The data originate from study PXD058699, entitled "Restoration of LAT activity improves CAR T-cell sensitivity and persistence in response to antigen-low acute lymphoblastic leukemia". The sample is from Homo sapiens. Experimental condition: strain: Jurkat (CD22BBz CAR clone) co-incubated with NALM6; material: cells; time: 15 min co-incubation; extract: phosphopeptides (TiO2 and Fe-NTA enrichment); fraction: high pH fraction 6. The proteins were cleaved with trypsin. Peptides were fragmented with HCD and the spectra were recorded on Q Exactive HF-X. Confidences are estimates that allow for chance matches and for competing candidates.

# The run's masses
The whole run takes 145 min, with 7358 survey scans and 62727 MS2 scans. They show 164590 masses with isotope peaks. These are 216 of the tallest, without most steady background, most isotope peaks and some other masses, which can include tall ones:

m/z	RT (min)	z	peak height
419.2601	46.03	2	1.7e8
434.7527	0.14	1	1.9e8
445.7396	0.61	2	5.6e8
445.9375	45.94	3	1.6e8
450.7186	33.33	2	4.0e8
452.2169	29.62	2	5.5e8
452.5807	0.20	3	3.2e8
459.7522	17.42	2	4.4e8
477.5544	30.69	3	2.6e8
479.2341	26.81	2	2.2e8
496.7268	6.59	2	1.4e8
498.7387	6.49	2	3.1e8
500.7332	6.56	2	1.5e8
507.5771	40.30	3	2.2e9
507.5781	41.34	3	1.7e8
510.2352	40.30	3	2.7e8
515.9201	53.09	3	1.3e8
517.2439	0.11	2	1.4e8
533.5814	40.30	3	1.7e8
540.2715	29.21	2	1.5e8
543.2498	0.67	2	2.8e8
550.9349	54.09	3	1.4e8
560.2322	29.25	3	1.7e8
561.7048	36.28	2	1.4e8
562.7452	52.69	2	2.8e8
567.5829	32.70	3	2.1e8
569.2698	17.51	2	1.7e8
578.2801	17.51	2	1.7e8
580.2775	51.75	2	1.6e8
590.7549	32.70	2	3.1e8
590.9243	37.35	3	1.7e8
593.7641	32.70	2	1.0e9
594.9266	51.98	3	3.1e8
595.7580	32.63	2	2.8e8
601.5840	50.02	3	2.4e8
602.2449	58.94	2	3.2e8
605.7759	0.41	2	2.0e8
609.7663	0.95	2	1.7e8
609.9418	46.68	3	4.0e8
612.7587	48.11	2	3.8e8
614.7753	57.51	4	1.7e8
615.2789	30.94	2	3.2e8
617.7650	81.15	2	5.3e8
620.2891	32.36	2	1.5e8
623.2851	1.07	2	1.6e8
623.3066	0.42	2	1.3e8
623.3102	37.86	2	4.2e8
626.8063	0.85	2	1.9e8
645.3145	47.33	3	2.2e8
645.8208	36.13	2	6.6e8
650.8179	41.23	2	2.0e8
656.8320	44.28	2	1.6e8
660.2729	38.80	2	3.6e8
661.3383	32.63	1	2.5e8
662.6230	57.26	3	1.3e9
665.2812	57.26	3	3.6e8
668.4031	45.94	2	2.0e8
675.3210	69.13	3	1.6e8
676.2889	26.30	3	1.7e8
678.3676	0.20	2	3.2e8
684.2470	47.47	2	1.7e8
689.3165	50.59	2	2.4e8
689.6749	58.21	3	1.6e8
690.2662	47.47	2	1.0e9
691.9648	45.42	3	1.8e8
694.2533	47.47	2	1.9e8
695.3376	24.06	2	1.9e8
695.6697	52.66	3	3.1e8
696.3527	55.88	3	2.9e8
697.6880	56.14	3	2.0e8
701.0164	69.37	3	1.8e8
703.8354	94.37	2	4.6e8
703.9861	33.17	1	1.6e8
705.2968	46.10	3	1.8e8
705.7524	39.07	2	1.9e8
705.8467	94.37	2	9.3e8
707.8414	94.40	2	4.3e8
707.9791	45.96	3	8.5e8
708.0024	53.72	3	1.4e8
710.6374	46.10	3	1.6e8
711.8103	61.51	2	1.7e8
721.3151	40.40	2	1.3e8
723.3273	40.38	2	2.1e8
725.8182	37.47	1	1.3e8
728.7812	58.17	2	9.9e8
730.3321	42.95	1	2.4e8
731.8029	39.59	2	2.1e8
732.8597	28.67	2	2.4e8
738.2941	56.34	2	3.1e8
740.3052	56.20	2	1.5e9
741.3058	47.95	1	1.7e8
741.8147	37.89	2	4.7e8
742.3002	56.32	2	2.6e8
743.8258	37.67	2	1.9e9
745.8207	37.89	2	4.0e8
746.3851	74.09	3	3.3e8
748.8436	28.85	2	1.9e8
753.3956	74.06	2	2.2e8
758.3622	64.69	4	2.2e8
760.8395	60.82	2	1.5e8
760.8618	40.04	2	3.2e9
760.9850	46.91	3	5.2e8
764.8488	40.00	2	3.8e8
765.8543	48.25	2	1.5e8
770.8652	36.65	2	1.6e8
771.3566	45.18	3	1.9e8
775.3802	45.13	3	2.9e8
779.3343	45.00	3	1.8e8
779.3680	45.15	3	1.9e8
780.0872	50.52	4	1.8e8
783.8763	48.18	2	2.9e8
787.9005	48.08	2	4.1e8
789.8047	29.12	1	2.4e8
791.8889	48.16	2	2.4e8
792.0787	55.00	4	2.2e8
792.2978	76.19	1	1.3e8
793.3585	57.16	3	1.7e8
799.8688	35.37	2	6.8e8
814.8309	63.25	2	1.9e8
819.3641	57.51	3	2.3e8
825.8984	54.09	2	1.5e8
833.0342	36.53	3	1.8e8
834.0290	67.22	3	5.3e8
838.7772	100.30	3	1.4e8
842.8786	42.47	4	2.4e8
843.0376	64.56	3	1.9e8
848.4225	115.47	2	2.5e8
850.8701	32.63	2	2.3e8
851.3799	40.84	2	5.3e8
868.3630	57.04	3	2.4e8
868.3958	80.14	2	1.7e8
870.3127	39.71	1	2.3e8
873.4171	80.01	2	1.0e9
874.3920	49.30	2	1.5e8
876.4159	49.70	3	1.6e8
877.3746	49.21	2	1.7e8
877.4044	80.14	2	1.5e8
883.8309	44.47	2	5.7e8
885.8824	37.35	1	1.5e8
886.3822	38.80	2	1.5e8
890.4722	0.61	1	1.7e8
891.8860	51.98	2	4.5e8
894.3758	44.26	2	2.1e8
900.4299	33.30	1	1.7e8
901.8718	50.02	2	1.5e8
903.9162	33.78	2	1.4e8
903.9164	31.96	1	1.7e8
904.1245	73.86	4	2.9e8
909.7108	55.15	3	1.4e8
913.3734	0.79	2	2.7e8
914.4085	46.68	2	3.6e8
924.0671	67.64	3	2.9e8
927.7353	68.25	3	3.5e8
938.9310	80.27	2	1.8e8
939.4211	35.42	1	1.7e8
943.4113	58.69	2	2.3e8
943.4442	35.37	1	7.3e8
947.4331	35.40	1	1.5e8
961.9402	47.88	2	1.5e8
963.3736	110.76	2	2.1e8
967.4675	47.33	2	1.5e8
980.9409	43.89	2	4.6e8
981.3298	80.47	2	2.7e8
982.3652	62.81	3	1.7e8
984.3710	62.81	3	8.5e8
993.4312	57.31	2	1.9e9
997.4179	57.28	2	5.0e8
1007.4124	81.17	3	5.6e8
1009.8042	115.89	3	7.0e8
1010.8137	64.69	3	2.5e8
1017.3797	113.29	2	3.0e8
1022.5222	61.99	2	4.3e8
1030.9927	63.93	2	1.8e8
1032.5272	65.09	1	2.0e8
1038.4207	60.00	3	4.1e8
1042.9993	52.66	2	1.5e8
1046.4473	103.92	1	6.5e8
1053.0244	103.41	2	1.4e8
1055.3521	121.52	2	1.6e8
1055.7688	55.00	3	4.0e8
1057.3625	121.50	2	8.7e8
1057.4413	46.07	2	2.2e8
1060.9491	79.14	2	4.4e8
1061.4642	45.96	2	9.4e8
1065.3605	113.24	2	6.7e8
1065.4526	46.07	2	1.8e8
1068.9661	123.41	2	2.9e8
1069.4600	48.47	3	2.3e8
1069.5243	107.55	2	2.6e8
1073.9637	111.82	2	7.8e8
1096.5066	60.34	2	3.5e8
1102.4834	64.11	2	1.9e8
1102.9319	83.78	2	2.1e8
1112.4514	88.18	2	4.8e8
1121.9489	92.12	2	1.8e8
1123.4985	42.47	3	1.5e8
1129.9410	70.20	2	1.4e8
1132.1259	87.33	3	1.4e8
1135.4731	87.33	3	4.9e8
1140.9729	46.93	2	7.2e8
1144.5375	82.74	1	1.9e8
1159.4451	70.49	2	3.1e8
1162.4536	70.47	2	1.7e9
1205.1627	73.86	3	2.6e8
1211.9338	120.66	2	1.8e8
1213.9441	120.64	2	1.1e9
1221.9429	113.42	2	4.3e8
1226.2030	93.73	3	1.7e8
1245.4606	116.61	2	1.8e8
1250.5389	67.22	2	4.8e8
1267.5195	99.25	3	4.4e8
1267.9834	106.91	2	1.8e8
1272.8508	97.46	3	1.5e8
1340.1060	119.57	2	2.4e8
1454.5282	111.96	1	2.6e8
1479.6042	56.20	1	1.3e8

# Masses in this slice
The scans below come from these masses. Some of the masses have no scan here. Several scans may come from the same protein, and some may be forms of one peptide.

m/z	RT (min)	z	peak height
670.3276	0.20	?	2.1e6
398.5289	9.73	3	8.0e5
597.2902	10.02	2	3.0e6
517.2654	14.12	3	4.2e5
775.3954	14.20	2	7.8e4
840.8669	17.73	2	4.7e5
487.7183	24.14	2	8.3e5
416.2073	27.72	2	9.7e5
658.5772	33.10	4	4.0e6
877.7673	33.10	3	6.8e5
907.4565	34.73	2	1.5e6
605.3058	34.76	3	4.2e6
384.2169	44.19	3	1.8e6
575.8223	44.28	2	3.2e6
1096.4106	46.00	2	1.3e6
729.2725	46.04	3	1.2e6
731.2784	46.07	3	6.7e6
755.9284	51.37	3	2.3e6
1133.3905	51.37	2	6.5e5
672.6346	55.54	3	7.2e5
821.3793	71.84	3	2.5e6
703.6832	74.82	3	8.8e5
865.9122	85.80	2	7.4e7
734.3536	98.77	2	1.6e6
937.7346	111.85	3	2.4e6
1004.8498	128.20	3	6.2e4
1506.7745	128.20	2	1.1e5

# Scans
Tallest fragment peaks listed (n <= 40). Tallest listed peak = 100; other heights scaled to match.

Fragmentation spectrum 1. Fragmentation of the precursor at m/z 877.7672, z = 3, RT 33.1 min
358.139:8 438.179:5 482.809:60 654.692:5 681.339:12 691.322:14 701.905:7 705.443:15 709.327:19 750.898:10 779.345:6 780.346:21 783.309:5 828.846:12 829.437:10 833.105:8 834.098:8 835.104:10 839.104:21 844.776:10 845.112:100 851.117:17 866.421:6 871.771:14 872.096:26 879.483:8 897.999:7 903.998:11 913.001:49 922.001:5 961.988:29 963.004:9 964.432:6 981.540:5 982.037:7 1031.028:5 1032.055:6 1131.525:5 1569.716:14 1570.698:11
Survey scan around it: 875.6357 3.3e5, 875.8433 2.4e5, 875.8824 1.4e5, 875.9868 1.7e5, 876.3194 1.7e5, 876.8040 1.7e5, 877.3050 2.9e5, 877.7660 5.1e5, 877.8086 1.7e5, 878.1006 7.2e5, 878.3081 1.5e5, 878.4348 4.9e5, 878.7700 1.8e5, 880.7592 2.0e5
Proposed peptides:
#1 NGGELTHPTHSPGQSS[+79.9663]PR[+6.0201]PVISQR[+6.0201] | 85%
#2 NGGELTHPTHSPGQS[+79.9663]SPR[+6.0201]PVISQR[+6.0201] | 5%
The site of the modification is ambiguous.
From: Ubiquitin carboxyl-terminal hydrolase 42 (USP42, Q9H9J4)
Assignments (first sequence): 358.139 b4; 482.809 y8++; 681.339 a7; 691.322 b7-H2O; 701.905 y13-H3PO4++; 705.443 y6; 709.327 b7; 750.898 y13++; 845.112 precursor-H3PO4+++; 871.771 precursor-H2O+++; 872.096 precursor-NH3+++; 913.001 y17-H3PO4++; 961.988 y17++; 981.540 y18-H3PO4++; 982.037 y18-H3PO4++ isotope; 1032.055 y19-H3PO4++; 1131.525 b11; 1569.716 b16-H3PO4

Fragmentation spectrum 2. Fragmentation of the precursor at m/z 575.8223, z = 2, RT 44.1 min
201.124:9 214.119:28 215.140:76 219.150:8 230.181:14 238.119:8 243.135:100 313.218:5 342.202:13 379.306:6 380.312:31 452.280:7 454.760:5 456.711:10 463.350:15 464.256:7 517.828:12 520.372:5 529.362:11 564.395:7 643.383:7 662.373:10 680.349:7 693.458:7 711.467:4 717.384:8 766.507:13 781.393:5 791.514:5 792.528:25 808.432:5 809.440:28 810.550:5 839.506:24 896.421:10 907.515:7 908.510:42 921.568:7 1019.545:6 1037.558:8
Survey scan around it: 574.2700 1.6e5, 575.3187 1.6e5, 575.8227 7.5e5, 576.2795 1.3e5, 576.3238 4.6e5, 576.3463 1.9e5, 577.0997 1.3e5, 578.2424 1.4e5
Proposed peptides:
#1 LEVFTT[+79.9663]PK[+4.0251]K[+4.0251] | 95%
From: Protein ELYS (AHCTF1, Q8WYP5)
Assignments: 215.140 a2; 230.181 PK[+4.0251] internal; 243.135 b2; 342.202 b3; 380.312 y3; 454.760 y7++; 463.350 y4-H3PO4; 564.395 y5-H3PO4; 662.373 y5; 711.467 y6-H3PO4; 809.440 y6; 908.510 y7; 1019.545 y8-H2O; 1037.558 y8

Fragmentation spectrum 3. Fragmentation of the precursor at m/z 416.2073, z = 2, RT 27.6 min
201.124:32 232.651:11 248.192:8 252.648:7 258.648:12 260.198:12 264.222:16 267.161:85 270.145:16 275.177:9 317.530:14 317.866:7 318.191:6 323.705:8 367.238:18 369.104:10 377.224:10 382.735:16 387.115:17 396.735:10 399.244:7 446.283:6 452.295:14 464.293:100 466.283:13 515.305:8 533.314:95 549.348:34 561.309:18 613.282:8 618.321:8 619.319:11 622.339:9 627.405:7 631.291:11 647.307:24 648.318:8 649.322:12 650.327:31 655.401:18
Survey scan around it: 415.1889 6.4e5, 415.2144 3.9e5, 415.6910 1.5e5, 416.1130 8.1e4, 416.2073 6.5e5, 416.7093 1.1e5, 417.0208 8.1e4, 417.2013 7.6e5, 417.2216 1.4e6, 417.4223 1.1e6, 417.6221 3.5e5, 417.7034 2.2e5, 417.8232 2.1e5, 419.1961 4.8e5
Proposed peptides:
#1 SLS[+79.9663]PSVR[+6.0201] | 99%
From: Rho guanine nucleotide exchange factor 17 (ARHGEF17, Q96PE2)
Assignments: 201.124 b2; 232.651 y4++; 267.161 y5-H3PO4++; 270.145 b3-H3PO4; 323.705 y6-H3PO4++; 367.238 y3; 446.283 y4-H2O; 464.293 y4; 533.314 y5-H3PO4; 613.282 y5-H2O; 631.291 y5

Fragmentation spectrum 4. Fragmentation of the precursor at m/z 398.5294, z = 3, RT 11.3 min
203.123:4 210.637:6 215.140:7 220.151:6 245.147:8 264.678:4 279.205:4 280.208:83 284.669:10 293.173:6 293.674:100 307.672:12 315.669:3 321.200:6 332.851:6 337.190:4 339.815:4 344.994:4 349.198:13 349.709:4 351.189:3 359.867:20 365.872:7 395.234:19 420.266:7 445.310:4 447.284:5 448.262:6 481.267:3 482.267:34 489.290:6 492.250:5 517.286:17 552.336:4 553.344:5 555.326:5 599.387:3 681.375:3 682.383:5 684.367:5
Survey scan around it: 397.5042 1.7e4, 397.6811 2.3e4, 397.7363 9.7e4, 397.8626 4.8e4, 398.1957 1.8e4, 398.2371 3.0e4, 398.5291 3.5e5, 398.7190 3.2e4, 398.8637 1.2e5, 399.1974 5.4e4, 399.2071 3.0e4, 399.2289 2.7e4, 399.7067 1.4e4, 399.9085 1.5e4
Proposed peptides:
#1 GR[+6.0201]EVS[+79.9663]PSDVR[+6.0201] | 99%
From: Protein ELYS (AHCTF1, Q8WYP5)
Assignments: 203.123 b2-NH3; 220.151 b2; 280.208 y2; 307.672 b6-H3PO4++; 321.200 a3; 351.189 b7-H3PO4++; 365.872 precursor-H3PO4+++; 395.234 y3; 420.266 a4; 448.262 b4; 482.267 y4; 517.286 b5-H3PO4

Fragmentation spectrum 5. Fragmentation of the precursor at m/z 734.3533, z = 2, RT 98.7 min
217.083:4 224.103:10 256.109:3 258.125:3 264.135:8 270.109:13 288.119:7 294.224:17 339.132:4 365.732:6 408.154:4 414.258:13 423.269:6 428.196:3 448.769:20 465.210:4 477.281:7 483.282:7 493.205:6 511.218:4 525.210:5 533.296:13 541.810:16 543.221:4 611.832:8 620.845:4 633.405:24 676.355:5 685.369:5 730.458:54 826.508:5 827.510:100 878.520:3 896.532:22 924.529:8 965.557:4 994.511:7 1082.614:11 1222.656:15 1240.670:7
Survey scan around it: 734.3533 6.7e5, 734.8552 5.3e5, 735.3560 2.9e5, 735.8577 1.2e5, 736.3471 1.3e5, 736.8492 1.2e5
Proposed peptides:
#1 ESAWS[+79.9663]PPPIEIR[+6.0201] | 99%
From: Protein ELYS (AHCTF1, Q8WYP5)
Assignments: 217.083 b2; 258.125 AW internal; 270.109 b3-H2O; 288.119 b3; 294.224 y2; 365.732 y6++; 414.258 y7++; 423.269 y3; 448.769 y8-H3PO4++; 541.810 y9-H3PO4++; 543.221 b5-H3PO4; 620.845 y11-H3PO4++; 633.405 y5; 685.369 precursor-H3PO4++; 730.458 y6; 827.510 y7; 896.532 y8-H3PO4; 994.511 y8; 1082.614 y9-H3PO4

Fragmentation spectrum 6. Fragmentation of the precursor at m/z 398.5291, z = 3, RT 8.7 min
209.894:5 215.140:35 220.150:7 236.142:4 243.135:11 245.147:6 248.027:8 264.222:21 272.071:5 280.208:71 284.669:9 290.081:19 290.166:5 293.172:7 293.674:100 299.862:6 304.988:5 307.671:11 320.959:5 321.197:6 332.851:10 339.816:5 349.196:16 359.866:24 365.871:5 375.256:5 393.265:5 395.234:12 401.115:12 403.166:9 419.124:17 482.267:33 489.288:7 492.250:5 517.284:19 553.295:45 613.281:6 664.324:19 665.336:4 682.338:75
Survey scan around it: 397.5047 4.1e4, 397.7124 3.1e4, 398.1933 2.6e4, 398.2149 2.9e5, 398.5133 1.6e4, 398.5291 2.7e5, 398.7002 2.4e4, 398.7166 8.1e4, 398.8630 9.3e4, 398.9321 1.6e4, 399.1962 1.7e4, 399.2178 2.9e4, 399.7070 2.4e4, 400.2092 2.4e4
Same precursor as scan 4, but 3 min earlier. Shared peaks include that scan's b2, y2, y3 and y4.
Proposed peptides:
#1 GR[+6.0201]EVS[+79.9663]PSDVR[+6.0201] | 99%
From: Protein ELYS (AHCTF1, Q8WYP5)
Assignments: 220.150 b2; 280.208 y2; 290.166 y5++; 307.671 b6-H3PO4++; 321.197 a3; 349.196 b3; 365.871 precursor-H3PO4+++; 395.234 y3; 482.267 y4; 517.284 b5-H3PO4

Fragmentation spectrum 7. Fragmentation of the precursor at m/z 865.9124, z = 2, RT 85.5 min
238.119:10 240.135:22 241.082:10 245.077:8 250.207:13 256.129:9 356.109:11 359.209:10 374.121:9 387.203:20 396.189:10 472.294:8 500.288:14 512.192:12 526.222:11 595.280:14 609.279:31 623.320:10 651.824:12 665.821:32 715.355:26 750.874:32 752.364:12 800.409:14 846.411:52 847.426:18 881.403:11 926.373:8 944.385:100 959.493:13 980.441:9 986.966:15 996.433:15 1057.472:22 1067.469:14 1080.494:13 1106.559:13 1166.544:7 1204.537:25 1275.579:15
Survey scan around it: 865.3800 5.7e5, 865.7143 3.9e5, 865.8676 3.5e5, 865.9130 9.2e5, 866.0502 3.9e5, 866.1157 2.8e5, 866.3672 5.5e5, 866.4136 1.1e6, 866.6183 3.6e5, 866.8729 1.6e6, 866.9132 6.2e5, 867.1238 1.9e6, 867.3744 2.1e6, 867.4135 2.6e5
Proposed peptides:
#1 LSSPAAFLPAC[+57.0215]NS[+79.9663]PSK[+4.0251] | 60%
#2 LSSPAAFLPAC[+57.0215]NSPS[+79.9663]K[+4.0251] | 30%
The site of the modification is ambiguous.
From: C2 domain-containing protein 5 (C2CD5, Q86YS7)
Assignments (first sequence): 238.119 SPA-H2O internal; 240.135 PAA internal; 256.129 SPA internal; 387.203 PAAF internal; 500.288 PAAFL internal; 846.411 y8-H3PO4; 926.373 y8-H2O; 944.385 y8; 959.493 y9-H3PO4; 1057.472 y9; 1106.559 y10-H3PO4; 1204.537 y10; 1275.579 y11

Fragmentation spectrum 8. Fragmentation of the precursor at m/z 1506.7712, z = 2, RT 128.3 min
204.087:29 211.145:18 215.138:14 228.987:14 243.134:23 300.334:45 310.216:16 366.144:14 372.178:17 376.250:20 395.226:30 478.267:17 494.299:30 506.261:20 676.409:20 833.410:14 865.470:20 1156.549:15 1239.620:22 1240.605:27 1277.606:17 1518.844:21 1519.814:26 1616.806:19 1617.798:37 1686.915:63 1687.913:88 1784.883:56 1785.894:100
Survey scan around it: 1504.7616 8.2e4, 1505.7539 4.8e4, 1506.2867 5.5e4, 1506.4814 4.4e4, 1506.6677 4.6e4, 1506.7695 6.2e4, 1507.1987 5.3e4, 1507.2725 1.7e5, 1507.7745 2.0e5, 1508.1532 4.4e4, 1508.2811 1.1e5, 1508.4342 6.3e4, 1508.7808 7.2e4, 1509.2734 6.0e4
Proposed peptides:
#1 IEEPSPIVYSLPAPELPEAFFGT[+79.9663]PISK[+4.0251] | 50%
#2 IEEPSPIVYSLPAPELPEAFFGTPIS[+79.9663]K[+4.0251] | 40%
The site of the modification is ambiguous.
From: Protein ELYS (AHCTF1, Q8WYP5)
Assignments (first sequence): 215.138 a2; 243.134 b2; 372.178 b3; 494.299 PSPIV internal; 833.410 y7; 865.470 b8; 1277.606 y11; 1616.806 y14; 1617.798 y14 isotope; 1686.915 y16-H3PO4; 1687.913 y16-H3PO4 isotope; 1784.883 y16; 1785.894 y16 isotope

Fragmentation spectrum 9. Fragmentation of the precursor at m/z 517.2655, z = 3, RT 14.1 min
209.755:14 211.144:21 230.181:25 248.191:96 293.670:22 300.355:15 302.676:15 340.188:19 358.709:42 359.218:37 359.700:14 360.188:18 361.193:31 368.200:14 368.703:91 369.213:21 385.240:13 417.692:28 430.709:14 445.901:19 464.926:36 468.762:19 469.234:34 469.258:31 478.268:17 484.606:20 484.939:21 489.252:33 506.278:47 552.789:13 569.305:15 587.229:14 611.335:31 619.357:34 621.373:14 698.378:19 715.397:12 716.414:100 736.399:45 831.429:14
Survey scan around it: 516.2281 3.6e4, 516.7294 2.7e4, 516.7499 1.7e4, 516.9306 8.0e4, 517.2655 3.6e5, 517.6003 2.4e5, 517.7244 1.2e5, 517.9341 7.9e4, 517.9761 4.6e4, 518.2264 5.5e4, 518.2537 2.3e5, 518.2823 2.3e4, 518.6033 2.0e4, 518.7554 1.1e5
Proposed peptides:
#1 R[+6.0201]S[+79.9663]EQK[+4.0251]DPLEEPK[+4.0251] | 99%
From: Ubiquitin carboxyl-terminal hydrolase 42 (USP42, Q9H9J4)
Assignments: 211.144 PL internal; 230.181 y2-H2O; 248.191 y2; 340.188 PLE internal; 358.709 y6++; 359.218 y3-H2O; 361.193 b3-H3PO4; 368.703 b6-H3PO4++; 417.692 b6++; 484.606 precursor-H3PO4+++; 484.939 precursor-H3PO4+++ isotope; 489.252 b4-H3PO4; 506.278 y4; 587.229 b4; 619.357 y5; 621.373 b5-H3PO4; 716.414 y6; 736.399 b6-H3PO4; 831.429 y7

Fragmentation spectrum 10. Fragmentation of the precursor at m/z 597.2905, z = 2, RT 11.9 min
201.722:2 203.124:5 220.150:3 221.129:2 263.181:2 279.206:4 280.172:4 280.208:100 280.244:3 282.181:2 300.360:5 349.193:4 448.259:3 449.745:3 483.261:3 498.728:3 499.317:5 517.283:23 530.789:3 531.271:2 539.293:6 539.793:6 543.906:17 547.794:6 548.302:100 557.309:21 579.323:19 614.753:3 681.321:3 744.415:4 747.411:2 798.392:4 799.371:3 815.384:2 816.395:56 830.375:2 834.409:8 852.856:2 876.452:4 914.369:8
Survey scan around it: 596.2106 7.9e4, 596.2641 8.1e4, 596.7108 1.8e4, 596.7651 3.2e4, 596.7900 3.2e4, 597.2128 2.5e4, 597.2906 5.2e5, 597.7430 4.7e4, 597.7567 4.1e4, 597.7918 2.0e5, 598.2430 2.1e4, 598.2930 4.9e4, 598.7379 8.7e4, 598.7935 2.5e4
Same neutral mass as scan 4, at another charge. Recurring here: scan 4's b2, b4 and y2.
Proposed peptides:
#1 GR[+6.0201]EVS[+79.9663]PSDVR[+6.0201] | 99%
From: Protein ELYS (AHCTF1, Q8WYP5)
Assignments: 203.124 b2-NH3; 220.150 b2; 263.181 y2-NH3; 280.208 y2; 349.193 b3; 448.259 b4; 517.283 b5-H3PO4; 548.302 precursor-H3PO4++; 579.323 y5; 747.411 y7-H3PO4; 816.395 b8-H3PO4; 876.452 y8-H3PO4; 914.369 b8

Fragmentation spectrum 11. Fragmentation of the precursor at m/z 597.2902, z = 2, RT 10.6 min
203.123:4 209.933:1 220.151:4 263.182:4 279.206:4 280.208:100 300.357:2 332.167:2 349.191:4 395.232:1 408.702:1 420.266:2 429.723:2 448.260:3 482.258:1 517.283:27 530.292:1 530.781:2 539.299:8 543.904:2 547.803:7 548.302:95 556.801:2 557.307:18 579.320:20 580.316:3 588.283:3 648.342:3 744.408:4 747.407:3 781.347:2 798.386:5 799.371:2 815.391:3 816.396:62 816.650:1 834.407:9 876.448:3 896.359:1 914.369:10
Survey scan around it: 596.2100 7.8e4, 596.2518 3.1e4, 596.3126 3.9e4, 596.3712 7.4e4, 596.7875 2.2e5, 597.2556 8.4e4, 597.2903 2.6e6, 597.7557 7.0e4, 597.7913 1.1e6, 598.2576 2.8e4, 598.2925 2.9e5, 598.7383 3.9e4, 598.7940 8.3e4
The same neutral mass as scan 6, at another charge, but 2 min later. Recurring here: scan 6's b2, b3, y2, y3 and y4.
Proposed peptides:
#1 GR[+6.0201]EVS[+79.9663]PSDVR[+6.0201] | 99%
From: Protein ELYS (AHCTF1, Q8WYP5)
Assignments: 203.123 b2-NH3; 220.151 b2; 263.182 y2-NH3; 280.208 y2; 332.167 b3-NH3; 349.191 b3; 395.232 y3; 408.702 b8-H3PO4++; 420.266 a4; 448.260 b4; 482.258 y4; 517.283 b5-H3PO4; 548.302 precursor-H3PO4++; 579.320 y5; 588.283 precursor-H2O++; 648.342 y6-H3PO4; 747.407 y7-H3PO4; 781.347 b7-H2O; 816.396 b8-H3PO4; 876.448 y8-H3PO4; 896.359 b8-H2O; 914.369 b8

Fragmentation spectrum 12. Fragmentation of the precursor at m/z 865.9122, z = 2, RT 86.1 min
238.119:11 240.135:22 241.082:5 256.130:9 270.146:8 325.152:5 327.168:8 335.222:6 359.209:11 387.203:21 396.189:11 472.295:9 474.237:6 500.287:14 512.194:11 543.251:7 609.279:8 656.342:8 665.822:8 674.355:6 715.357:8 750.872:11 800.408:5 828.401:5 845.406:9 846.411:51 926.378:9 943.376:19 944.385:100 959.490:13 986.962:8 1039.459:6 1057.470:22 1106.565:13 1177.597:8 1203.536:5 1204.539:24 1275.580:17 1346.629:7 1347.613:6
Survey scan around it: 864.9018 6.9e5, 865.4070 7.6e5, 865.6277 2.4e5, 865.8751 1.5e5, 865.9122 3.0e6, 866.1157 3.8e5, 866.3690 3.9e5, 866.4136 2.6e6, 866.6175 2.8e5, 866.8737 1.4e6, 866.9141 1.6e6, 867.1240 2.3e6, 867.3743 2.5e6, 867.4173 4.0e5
Proposed peptides:
#1 LSSPAAFLPAC[+57.0215]NS[+79.9663]PSK[+4.0251] | 85%
From: C2 domain-containing protein 5 (C2CD5, Q86YS7)
Assignments: 238.119 SPA-H2O internal; 240.135 PAA internal; 256.130 SPA internal; 270.146 b3-H2O; 327.168 SPAA internal; 335.222 y3; 387.203 PAAF internal; 500.287 PAAFL internal; 656.342 b7-H2O; 674.355 b7; 846.411 y8-H3PO4; 926.378 y8-H2O; 944.385 y8; 959.490 y9-H3PO4; 1039.459 y9-H2O; 1057.470 y9; 1106.565 y10-H3PO4; 1177.597 y11-H3PO4; 1204.539 y10; 1275.580 y11; 1346.629 y12

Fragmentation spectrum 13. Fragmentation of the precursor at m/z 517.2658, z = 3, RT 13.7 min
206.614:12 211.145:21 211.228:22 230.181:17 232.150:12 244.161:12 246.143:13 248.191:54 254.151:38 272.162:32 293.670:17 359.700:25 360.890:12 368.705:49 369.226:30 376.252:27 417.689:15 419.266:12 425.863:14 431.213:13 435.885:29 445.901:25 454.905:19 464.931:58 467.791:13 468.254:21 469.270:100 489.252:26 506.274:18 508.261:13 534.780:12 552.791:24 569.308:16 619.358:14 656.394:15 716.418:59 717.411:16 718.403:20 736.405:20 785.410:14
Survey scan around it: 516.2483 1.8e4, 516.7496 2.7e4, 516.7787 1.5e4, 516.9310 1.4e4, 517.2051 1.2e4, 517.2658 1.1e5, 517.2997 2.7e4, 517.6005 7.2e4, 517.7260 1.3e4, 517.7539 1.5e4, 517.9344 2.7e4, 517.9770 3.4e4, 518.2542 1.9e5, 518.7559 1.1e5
The same precursor as scan 9 and at about the same time. Shared peaks include that scan's b6++, y2, y4 and y5.
Proposed peptides:
#1 R[+6.0201]S[+79.9663]EQK[+4.0251]DPLEEPK[+4.0251] | 99%
From: Ubiquitin carboxyl-terminal hydrolase 42 (USP42, Q9H9J4)
Assignments: 230.181 y2-H2O; 232.150 b2-H3PO4; 248.191 y2; 368.705 b6-H3PO4++; 417.689 b6++; 489.252 b4-H3PO4; 506.274 y4; 619.358 y5

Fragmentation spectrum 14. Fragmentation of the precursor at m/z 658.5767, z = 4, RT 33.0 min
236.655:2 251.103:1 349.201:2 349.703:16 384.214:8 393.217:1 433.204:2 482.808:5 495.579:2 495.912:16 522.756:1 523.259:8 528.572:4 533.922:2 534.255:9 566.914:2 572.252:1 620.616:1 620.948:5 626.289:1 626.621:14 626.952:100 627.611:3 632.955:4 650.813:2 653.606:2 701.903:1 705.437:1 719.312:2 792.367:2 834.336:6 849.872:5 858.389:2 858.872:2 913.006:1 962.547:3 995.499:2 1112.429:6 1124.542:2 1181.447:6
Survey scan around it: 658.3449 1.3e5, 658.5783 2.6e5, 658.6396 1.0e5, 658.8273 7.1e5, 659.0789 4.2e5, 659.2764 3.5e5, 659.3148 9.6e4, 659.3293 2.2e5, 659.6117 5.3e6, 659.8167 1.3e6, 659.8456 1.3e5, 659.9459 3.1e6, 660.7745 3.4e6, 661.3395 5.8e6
Proposed peptides:
#1 NGGELTHPTHSPGQSS[+79.9663]PR[+6.0201]PVISQR[+6.0201] | 40%
#2 NGGELTHPTHSPGQS[+79.9663]SPR[+6.0201]PVISQR[+6.0201] | 5%
#3 NGGELTHPTHS[+79.9663]PGQSSPR[+6.0201]PVISQR[+6.0201] | 5%
The site of the modification is ambiguous.
From: Ubiquitin carboxyl-terminal hydrolase 42 (USP42, Q9H9J4), if the peptide is right
Assignments (first sequence): 482.808 y8++; 522.756 b10++; 701.903 y13-H3PO4++; 705.437 y6; 834.336 b16++; 913.006 y17-H3PO4++

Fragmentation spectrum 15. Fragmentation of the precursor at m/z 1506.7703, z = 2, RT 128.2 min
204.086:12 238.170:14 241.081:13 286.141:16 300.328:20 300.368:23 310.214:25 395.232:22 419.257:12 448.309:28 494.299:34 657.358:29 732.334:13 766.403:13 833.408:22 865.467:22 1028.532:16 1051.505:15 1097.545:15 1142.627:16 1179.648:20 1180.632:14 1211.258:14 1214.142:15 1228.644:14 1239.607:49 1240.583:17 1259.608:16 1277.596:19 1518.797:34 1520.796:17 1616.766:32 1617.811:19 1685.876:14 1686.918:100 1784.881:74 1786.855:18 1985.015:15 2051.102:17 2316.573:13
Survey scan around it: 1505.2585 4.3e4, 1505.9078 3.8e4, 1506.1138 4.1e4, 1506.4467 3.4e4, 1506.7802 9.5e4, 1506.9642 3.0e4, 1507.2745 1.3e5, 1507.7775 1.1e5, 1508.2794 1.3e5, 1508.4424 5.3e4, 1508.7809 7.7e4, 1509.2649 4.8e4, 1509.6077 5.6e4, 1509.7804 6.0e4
Proposed peptides:
#1 IEEPSPIVYSLPAPELPEAFFGT[+79.9663]PISK[+4.0251] | 90%
From: Protein ELYS (AHCTF1, Q8WYP5)
Assignments: 238.170 y2; 310.214 PIV internal; 395.232 PSPI internal; 448.309 y4; 494.299 PSPIV internal; 657.358 PSPIVY internal; 766.403 b7; 833.408 y7; 865.467 b8; 1028.532 b9; 1051.505 y9; 1097.545 b10-H2O; 1179.648 y11-H3PO4; 1180.632 y21++; 1228.644 b11; 1259.608 y11-H2O; 1277.596 y11; 1518.797 y14-H3PO4; 1616.766 y14; 1686.918 y16-H3PO4; 1784.881 y16; 1985.015 y18

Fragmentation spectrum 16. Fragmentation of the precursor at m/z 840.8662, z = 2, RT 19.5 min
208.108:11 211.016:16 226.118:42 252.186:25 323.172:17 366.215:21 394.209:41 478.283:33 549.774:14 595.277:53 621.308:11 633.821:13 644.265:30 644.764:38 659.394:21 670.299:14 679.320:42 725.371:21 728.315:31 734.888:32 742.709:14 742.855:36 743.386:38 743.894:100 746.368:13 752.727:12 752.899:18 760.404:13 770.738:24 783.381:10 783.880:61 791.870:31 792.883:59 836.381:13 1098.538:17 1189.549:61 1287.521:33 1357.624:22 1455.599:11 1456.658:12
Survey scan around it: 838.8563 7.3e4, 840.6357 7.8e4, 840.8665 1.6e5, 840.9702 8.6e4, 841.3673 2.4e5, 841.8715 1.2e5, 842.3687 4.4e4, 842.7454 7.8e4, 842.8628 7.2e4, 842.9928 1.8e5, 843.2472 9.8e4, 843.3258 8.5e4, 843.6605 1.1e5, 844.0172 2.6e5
Proposed peptides: unidentified

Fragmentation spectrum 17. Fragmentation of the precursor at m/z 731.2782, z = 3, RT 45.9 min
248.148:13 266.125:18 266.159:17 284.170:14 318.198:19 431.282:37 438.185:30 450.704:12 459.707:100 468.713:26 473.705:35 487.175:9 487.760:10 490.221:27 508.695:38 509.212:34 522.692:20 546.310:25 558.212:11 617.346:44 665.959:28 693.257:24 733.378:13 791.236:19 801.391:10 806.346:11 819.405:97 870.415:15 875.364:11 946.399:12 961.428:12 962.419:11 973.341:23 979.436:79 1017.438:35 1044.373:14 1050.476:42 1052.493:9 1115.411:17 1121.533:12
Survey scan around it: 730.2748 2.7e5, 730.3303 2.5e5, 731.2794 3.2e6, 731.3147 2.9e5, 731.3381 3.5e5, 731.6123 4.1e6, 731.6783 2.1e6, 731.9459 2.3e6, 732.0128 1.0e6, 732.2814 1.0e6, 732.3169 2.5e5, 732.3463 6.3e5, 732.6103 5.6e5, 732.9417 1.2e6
Proposed peptides:
#1 HQQDS[+79.9663]DLS[+79.9663]AAC[+57.0215]SDADLHR[+6.0201] | 99%
From: Ubiquitin carboxyl-terminal hydrolase 42 (USP42, Q9H9J4)
Assignments: 266.125 b2; 318.198 y2; 431.282 y3; 487.175 b8-H3PO4++; 490.221 y8++; 509.212 b4; 522.692 b9-H3PO4++; 546.310 y4; 558.212 b10-H3PO4++; 617.346 y5; 693.257 b6-H3PO4; 791.236 b6; 801.391 y7-H2O; 806.346 b7-H3PO4; 819.405 y7; 961.428 y8-H2O; 962.419 y8-NH3; 973.341 b8-H3PO4; 979.436 y8; 1044.373 b9-H3PO4; 1050.476 y9; 1115.411 b10-H3PO4

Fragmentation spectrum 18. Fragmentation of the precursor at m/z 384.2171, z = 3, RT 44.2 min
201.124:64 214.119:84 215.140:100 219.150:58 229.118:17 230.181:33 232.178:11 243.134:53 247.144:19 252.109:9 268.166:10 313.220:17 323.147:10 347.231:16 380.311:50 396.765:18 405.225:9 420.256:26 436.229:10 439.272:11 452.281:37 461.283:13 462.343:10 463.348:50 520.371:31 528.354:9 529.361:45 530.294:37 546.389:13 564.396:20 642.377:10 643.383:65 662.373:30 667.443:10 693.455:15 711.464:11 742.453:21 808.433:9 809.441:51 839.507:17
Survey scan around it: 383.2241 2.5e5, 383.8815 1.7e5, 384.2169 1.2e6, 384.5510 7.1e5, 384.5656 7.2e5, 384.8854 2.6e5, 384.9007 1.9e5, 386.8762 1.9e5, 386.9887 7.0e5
The same neutral mass as scan 2, in a different charge state and at about the same time. Shared peaks include scan 2's b2, y3, y5 and y6.
Proposed peptides:
#1 LEVFTT[+79.9663]PK[+4.0251]K[+4.0251] | 98%
From: Protein ELYS (AHCTF1, Q8WYP5)
Assignments: 215.140 a2; 232.178 y4-H3PO4++; 243.134 b2; 380.311 y3; 405.225 y6++; 463.348 y4-H3PO4; 564.396 y5-H3PO4; 662.373 y5; 711.464 y6-H3PO4; 809.441 y6

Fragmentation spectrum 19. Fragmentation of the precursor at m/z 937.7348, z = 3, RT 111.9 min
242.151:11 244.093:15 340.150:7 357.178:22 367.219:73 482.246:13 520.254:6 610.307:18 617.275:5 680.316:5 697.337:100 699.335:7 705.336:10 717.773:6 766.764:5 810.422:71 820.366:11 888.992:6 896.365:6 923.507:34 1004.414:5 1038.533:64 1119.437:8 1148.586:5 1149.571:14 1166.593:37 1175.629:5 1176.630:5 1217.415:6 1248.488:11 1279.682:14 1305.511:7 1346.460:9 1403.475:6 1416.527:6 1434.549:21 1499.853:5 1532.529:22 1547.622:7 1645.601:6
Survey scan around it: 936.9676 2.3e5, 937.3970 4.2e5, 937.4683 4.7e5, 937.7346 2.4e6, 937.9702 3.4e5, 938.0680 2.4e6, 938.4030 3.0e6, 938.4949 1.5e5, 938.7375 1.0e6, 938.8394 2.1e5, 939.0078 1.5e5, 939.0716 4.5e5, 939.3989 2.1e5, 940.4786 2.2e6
Proposed peptides:
#1 K[+4.0251]EEENADS[+79.9663]DDEGELQDLLSQDWR[+6.0201] | 99%
From: Zinc finger protein 830 (ZNF830, Q96NB3)
Assignments: 242.151 LQ internal; 244.093 EN internal; 357.178 LQD internal; 367.219 y2; 482.246 y3; 520.254 b4; 610.307 y4; 617.275 b5-NH3; 680.316 y5-NH3; 697.337 y5; 705.336 b6; 717.773 b13-H3PO4++; 766.764 b13++; 810.422 y6; 820.366 b7; 923.507 y7; 1004.414 b9-H3PO4; 1038.533 y8; 1119.437 b10-H3PO4; 1148.586 y9-H2O; 1149.571 y9-NH3; 1166.593 y9; 1217.415 b10; 1248.488 b11-H3PO4; 1279.682 y10; 1305.511 b12-H3PO4; 1346.460 b11; 1403.475 b12; 1434.549 b13-H3PO4; 1532.529 b13; 1547.622 b14-H3PO4; 1645.601 b14

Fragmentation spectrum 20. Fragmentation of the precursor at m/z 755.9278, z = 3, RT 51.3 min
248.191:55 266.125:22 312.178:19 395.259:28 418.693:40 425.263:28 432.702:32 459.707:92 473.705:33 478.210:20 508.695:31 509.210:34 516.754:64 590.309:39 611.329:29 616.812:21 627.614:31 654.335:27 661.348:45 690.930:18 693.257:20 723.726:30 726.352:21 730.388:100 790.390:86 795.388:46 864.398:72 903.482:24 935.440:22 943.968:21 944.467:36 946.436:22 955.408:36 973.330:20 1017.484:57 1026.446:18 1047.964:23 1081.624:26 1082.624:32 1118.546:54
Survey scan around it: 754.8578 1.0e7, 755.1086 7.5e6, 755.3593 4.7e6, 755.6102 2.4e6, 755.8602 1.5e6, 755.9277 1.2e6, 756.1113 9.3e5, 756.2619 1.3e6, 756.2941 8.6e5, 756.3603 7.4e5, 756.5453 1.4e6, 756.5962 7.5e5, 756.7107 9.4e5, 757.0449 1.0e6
Proposed peptides:
#1 HQQDS[+79.9663]DLS[+79.9663]AAC[+57.0215]S[+79.9663]DADLHR | 95%
From: Ubiquitin carboxyl-terminal hydrolase 42 (USP42, Q9H9J4)
Assignments: 266.125 b2; 312.178 y2; 425.263 y3; 478.210 y8-H3PO4++; 509.210 b4; 611.329 y5; 693.257 b6-H3PO4; 726.352 y6; 955.408 y8-H3PO4; 1026.446 y9-H3PO4

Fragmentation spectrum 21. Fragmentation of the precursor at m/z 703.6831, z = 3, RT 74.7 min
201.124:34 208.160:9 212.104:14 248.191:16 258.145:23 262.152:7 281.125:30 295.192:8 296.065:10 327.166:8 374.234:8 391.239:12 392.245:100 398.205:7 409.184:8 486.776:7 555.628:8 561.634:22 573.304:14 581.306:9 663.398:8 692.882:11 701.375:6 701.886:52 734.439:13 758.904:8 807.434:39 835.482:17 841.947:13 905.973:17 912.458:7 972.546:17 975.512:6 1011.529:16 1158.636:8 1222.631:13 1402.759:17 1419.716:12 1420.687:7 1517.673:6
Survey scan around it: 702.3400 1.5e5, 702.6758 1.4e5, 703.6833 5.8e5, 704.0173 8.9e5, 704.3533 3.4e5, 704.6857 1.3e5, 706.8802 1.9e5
Proposed peptides:
#1 SIGAS[+79.9663]PNPFSVHTATAVPSGK[+4.0251] | 99%
From: DNA polymerase alpha catalytic subunit (POLA1, P09884)
Assignments: 201.124 b2; 208.160 y2; 212.104 PN internal; 258.145 b3; 295.192 y3; 296.065 GAS[+79.9663] internal; 374.234 y4-H2O; 392.245 y4; 398.205 b5-H3PO4; 486.776 y10++; 663.398 y7; 692.882 y14-H2O++; 701.886 y14++; 734.439 y8; 758.904 y15++; 807.434 y16++; 835.482 y9; 841.947 y17-H3PO4++; 905.973 y19-H3PO4++; 972.546 y10; 1158.636 y12; 1402.759 y14

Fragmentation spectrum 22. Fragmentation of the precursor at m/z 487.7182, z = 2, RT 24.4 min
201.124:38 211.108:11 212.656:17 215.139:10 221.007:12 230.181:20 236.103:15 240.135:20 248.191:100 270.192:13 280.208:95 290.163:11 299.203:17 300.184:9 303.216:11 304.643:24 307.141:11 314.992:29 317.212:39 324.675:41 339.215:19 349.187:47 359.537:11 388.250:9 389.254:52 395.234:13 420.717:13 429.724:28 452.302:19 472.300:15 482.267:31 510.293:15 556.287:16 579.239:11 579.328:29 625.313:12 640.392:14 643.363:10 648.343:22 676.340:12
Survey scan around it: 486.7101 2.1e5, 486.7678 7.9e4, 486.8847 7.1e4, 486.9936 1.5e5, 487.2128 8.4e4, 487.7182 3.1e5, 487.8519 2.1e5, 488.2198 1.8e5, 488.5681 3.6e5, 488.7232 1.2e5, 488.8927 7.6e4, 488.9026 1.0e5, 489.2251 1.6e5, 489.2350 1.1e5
Relative to scan 6, this peptide measures about 219.14 Da lighter. Recurring here: scan 6's y2, y3, y4 and y5++.
Proposed peptides:
#1 EVS[+79.9663]PSDVR[+6.0201] | 99%
From: Protein ELYS (AHCTF1, Q8WYP5)
Assignments: 201.124 a2; 211.108 b2-H2O; 280.208 y2; 290.163 y5++; 324.675 y6-H3PO4++; 395.234 y3; 482.267 y4; 648.343 y6-H3PO4

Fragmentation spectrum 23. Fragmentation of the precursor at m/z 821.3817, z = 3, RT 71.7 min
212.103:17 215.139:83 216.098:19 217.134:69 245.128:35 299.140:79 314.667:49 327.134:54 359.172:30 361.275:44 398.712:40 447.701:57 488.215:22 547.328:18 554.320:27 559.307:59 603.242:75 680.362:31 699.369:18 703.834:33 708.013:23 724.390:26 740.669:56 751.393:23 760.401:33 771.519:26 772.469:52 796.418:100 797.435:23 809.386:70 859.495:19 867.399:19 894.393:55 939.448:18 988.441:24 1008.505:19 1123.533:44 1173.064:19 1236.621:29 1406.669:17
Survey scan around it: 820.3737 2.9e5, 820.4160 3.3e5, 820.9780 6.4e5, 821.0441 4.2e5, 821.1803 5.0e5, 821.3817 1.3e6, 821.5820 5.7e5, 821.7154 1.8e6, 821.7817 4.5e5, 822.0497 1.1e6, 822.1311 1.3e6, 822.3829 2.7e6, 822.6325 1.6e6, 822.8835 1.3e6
Proposed peptides:
#1 EIPFNEDPNPNTHSS[+79.9663]GPSTPLK[+4.0251] | 20%
#2 EIPFNEDPNPNTHS[+79.9663]SGPSTPLK[+4.0251] | 20%
#3 EIPFNEDPNPNTHSSGPST[+79.9663]PLK[+4.0251] | 10%
#4 EIPFNEDPNPNTHSSGPS[+79.9663]TPLK[+4.0251] | 10%
The site of the modification is ambiguous.
From: C2 domain-containing protein 5 (C2CD5, Q86YS7), if the peptide is right
Assignments (first sequence): 215.139 a2; 359.172 PFN internal; 361.275 y3; 488.215 PFNE internal; 603.242 PFNED internal; 703.834 y13++; 740.669 y20+++; 760.401 y15-H3PO4++; 809.386 y15++; 939.448 y9-H2O; 988.441 y18++; 1406.669 y13

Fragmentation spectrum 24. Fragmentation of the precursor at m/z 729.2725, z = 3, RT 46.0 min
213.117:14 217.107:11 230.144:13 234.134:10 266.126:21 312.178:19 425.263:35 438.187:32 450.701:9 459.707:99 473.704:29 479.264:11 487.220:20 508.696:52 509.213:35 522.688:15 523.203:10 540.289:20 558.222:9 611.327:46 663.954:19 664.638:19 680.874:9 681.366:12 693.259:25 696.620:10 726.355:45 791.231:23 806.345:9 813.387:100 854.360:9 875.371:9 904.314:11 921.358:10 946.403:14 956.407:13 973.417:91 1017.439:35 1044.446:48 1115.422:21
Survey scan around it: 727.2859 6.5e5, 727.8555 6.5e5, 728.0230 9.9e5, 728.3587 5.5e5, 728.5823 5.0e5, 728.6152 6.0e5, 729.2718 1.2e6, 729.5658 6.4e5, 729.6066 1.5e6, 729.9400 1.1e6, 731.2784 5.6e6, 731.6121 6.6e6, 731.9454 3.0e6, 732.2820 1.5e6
Compared with scan 20, this peptide measures about 79.97 Da lighter. Recurring here: that scan's b2, b4, y2, y3, y5 and y6.
Proposed peptides:
#1 HQQDS[+79.9663]DLS[+79.9663]AAC[+57.0215]SDADLHR | 99%
From: Ubiquitin carboxyl-terminal hydrolase 42 (USP42, Q9H9J4)
Assignments: 266.126 b2; 312.178 y2; 425.263 y3; 509.213 b4; 522.688 b9-H3PO4++; 540.289 y4; 611.327 y5; 693.259 b6-H3PO4; 696.620 precursor-H3PO4+++; 726.355 y6; 791.231 b6; 806.345 b7-H3PO4; 813.387 y7; 904.314 b7; 973.417 y8; 1044.446 y9; 1115.422 b10-H3PO4

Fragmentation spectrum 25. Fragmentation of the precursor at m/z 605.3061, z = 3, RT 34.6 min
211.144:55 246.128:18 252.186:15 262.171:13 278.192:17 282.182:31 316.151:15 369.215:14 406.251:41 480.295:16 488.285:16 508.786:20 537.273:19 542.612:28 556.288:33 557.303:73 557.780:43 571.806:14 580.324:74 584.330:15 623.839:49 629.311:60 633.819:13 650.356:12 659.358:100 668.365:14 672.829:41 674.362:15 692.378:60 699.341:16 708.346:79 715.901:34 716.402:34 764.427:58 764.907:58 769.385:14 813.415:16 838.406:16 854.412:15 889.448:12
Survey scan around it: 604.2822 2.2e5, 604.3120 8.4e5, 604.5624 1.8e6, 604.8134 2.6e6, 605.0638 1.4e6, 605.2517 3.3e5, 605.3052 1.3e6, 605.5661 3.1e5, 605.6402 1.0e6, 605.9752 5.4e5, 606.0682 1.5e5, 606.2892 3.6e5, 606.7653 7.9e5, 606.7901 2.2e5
Proposed peptides:
#1 STPLASPSPSPGR[+6.0201]S[+79.9663]PQR[+6.0201] | 85%
#2 STPLASPSPS[+79.9663]PGR[+6.0201]SPQR[+6.0201] | 15%
The site of the modification is ambiguous.
From: Protein ELYS (AHCTF1, Q8WYP5)
Assignments (first sequence): 211.144 PL internal; 282.182 PLA internal; 369.215 PLAS internal; 406.251 y3; 488.285 y9-H3PO4++; 537.273 y9++; 542.612 y15+++; 580.324 y11-H3PO4++; 623.839 y12-H3PO4++; 629.311 y11++; 659.358 y13-H3PO4++; 672.829 y12++; 699.341 y13-H2O++; 708.346 y13++; 715.901 y14-H3PO4++; 716.402 y14-H3PO4++ isotope; 764.427 y15-H3PO4++; 813.415 y15++; 889.448 y7

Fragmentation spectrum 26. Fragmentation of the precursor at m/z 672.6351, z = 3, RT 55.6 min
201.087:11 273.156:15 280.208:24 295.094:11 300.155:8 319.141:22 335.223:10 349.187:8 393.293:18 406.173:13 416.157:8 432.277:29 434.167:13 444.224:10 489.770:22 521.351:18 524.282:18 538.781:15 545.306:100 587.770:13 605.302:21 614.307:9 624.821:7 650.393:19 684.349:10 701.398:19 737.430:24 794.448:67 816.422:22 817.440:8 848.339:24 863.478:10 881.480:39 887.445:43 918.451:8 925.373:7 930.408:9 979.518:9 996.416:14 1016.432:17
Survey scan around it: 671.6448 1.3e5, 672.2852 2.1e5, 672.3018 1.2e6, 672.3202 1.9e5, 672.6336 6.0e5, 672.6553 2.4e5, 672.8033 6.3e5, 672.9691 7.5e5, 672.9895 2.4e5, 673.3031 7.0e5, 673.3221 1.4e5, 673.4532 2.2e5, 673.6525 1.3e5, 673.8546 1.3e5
Proposed peptides:
#1 GSNRSS[+79.9663]LMDTADGVPVSSR | 35%
#2 GSNRS[+79.9663]SLMDTADGVPVSSR | 30%
#3 GS[+79.9663]NRSSLMDTADGVPVSSR | 25%
The site of the modification is ambiguous.
From: Disco-interacting protein 2 homolog B (DIP2B, Q9P265)
Assignments (first sequence): 273.156 y5++; 349.187 y3; 444.224 y9++; 545.306 y5; 684.349 b7-H3PO4; 701.398 y7; 816.422 y8; 887.445 y9; 930.408 b9-H3PO4

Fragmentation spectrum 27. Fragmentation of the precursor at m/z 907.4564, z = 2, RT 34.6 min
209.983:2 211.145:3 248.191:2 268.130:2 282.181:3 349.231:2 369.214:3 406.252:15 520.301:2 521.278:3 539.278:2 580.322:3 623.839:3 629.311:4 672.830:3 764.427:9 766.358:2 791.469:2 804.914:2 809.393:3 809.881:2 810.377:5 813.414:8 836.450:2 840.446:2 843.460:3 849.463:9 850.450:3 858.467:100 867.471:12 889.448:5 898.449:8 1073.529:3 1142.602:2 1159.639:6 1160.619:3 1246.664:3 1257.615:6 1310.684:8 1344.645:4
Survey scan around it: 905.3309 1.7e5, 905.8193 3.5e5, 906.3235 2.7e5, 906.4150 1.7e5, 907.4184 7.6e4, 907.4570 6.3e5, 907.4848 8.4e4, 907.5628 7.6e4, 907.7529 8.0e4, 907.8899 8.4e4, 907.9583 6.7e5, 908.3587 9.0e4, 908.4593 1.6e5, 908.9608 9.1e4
The same neutral mass as scan 25, at another charge and at about the same time. Recurring here: scan 25's y3, y7, y11++, y12++ and y15++.
Proposed peptides:
#1 STPLASPSPSPGR[+6.0201]S[+79.9663]PQR[+6.0201] | 90%
From: Protein ELYS (AHCTF1, Q8WYP5)
Assignments: 211.145 PL internal; 268.130 b3-H2O; 282.181 PLA internal; 369.214 PLAS internal; 406.252 y3; 539.278 b6-H2O; 580.322 y11-H3PO4++; 623.839 y12-H3PO4++; 629.311 y11++; 672.830 y12++; 764.427 y15-H3PO4++; 791.469 y7-H3PO4; 813.414 y15++; 858.467 precursor-H3PO4++; 889.448 y7; 898.449 precursor-H2O++; 1073.529 y9; 1159.639 y11-H3PO4; 1246.664 y12-H3PO4; 1257.615 y11; 1310.684 b14-H3PO4; 1344.645 y12

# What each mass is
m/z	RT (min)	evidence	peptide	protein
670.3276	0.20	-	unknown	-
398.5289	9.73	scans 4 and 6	GR[+6.0201]EVS[+79.9663]PSDVR[+6.0201]	AHCTF1
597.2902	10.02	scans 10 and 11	GR[+6.0201]EVS[+79.9663]PSDVR[+6.0201]	AHCTF1
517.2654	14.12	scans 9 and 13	R[+6.0201]S[+79.9663]EQK[+4.0251]DPLEEPK[+4.0251]	USP42
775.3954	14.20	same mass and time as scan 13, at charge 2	R[+6.0201]S[+79.9663]EQK[+4.0251]DPLEEPK[+4.0251]	USP42
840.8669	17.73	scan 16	unknown	-
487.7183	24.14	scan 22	EVS[+79.9663]PSDVR[+6.0201]	AHCTF1
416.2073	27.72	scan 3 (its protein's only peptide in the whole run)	SLS[+79.9663]PSVR[+6.0201]	ARHGEF17 (rests on one peptide)
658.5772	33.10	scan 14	NGGELTHPTHSPGQSS[+79.9663]PR[+6.0201]PVISQR[+6.0201] (only a guess)	USP42, if the peptide is right
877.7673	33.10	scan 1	NGGELTHPTHSPGQSS[+79.9663]PR[+6.0201]PVISQR[+6.0201] (site uncertain)	USP42
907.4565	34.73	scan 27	STPLASPSPSPGR[+6.0201]S[+79.9663]PQR[+6.0201]	AHCTF1
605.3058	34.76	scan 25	STPLASPSPSPGR[+6.0201]S[+79.9663]PQR[+6.0201] (site uncertain)	AHCTF1
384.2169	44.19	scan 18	LEVFTT[+79.9663]PK[+4.0251]K[+4.0251]	AHCTF1
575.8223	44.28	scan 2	LEVFTT[+79.9663]PK[+4.0251]K[+4.0251]	AHCTF1
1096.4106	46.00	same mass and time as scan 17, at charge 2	HQQDS[+79.9663]DLS[+79.9663]AAC[+57.0215]SDADLHR[+6.0201]	USP42
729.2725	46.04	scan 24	HQQDS[+79.9663]DLS[+79.9663]AAC[+57.0215]SDADLHR	USP42
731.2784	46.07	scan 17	HQQDS[+79.9663]DLS[+79.9663]AAC[+57.0215]SDADLHR[+6.0201]	USP42
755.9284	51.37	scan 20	HQQDS[+79.9663]DLS[+79.9663]AAC[+57.0215]S[+79.9663]DADLHR	USP42
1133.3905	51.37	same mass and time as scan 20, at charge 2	HQQDS[+79.9663]DLS[+79.9663]AAC[+57.0215]S[+79.9663]DADLHR	USP42
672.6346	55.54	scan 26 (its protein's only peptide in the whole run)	GSNRSS[+79.9663]LMDTADGVPVSSR (site uncertain)	DIP2B (rests on one peptide)
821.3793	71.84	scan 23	EIPFNEDPNPNTHSS[+79.9663]GPSTPLK[+4.0251] (only a guess)	C2CD5, if the peptide is right
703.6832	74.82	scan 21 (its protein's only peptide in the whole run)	SIGAS[+79.9663]PNPFSVHTATAVPSGK[+4.0251]	POLA1 (rests on one peptide)
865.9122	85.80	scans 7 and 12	LSSPAAFLPAC[+57.0215]NS[+79.9663]PSK[+4.0251]	C2CD5
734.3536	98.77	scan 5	ESAWS[+79.9663]PPPIEIR[+6.0201]	AHCTF1
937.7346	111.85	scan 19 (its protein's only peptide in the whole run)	K[+4.0251]EEENADS[+79.9663]DDEGELQDLLSQDWR[+6.0201]	ZNF830 (rests on one peptide)
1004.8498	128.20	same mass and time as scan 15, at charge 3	IEEPSPIVYSLPAPELPEAFFGT[+79.9663]PISK[+4.0251]	AHCTF1
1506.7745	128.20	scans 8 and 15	IEEPSPIVYSLPAPELPEAFFGT[+79.9663]PISK[+4.0251]	AHCTF1

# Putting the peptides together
- Scans 1, 9, 13, 17, 20 and 24: 3 peptides of Ubiquitin carboxyl-terminal hydrolase 42 (USP42, Q9H9J4). These scans cover residues 417-440, 1180-1191 and 1215-1232 of its 1324 residues. Scan 14 may belong here too.
- Scans 2, 4, 5, 6, 8, 10, 11, 15, 18, 22, 25 and 27: 6 peptides of Protein ELYS (AHCTF1, Q8WYP5). These scans cover residues 1083-1109, 1209-1225, 1252-1260, 1940-1949 and 2208-2219 of its 2266 residues.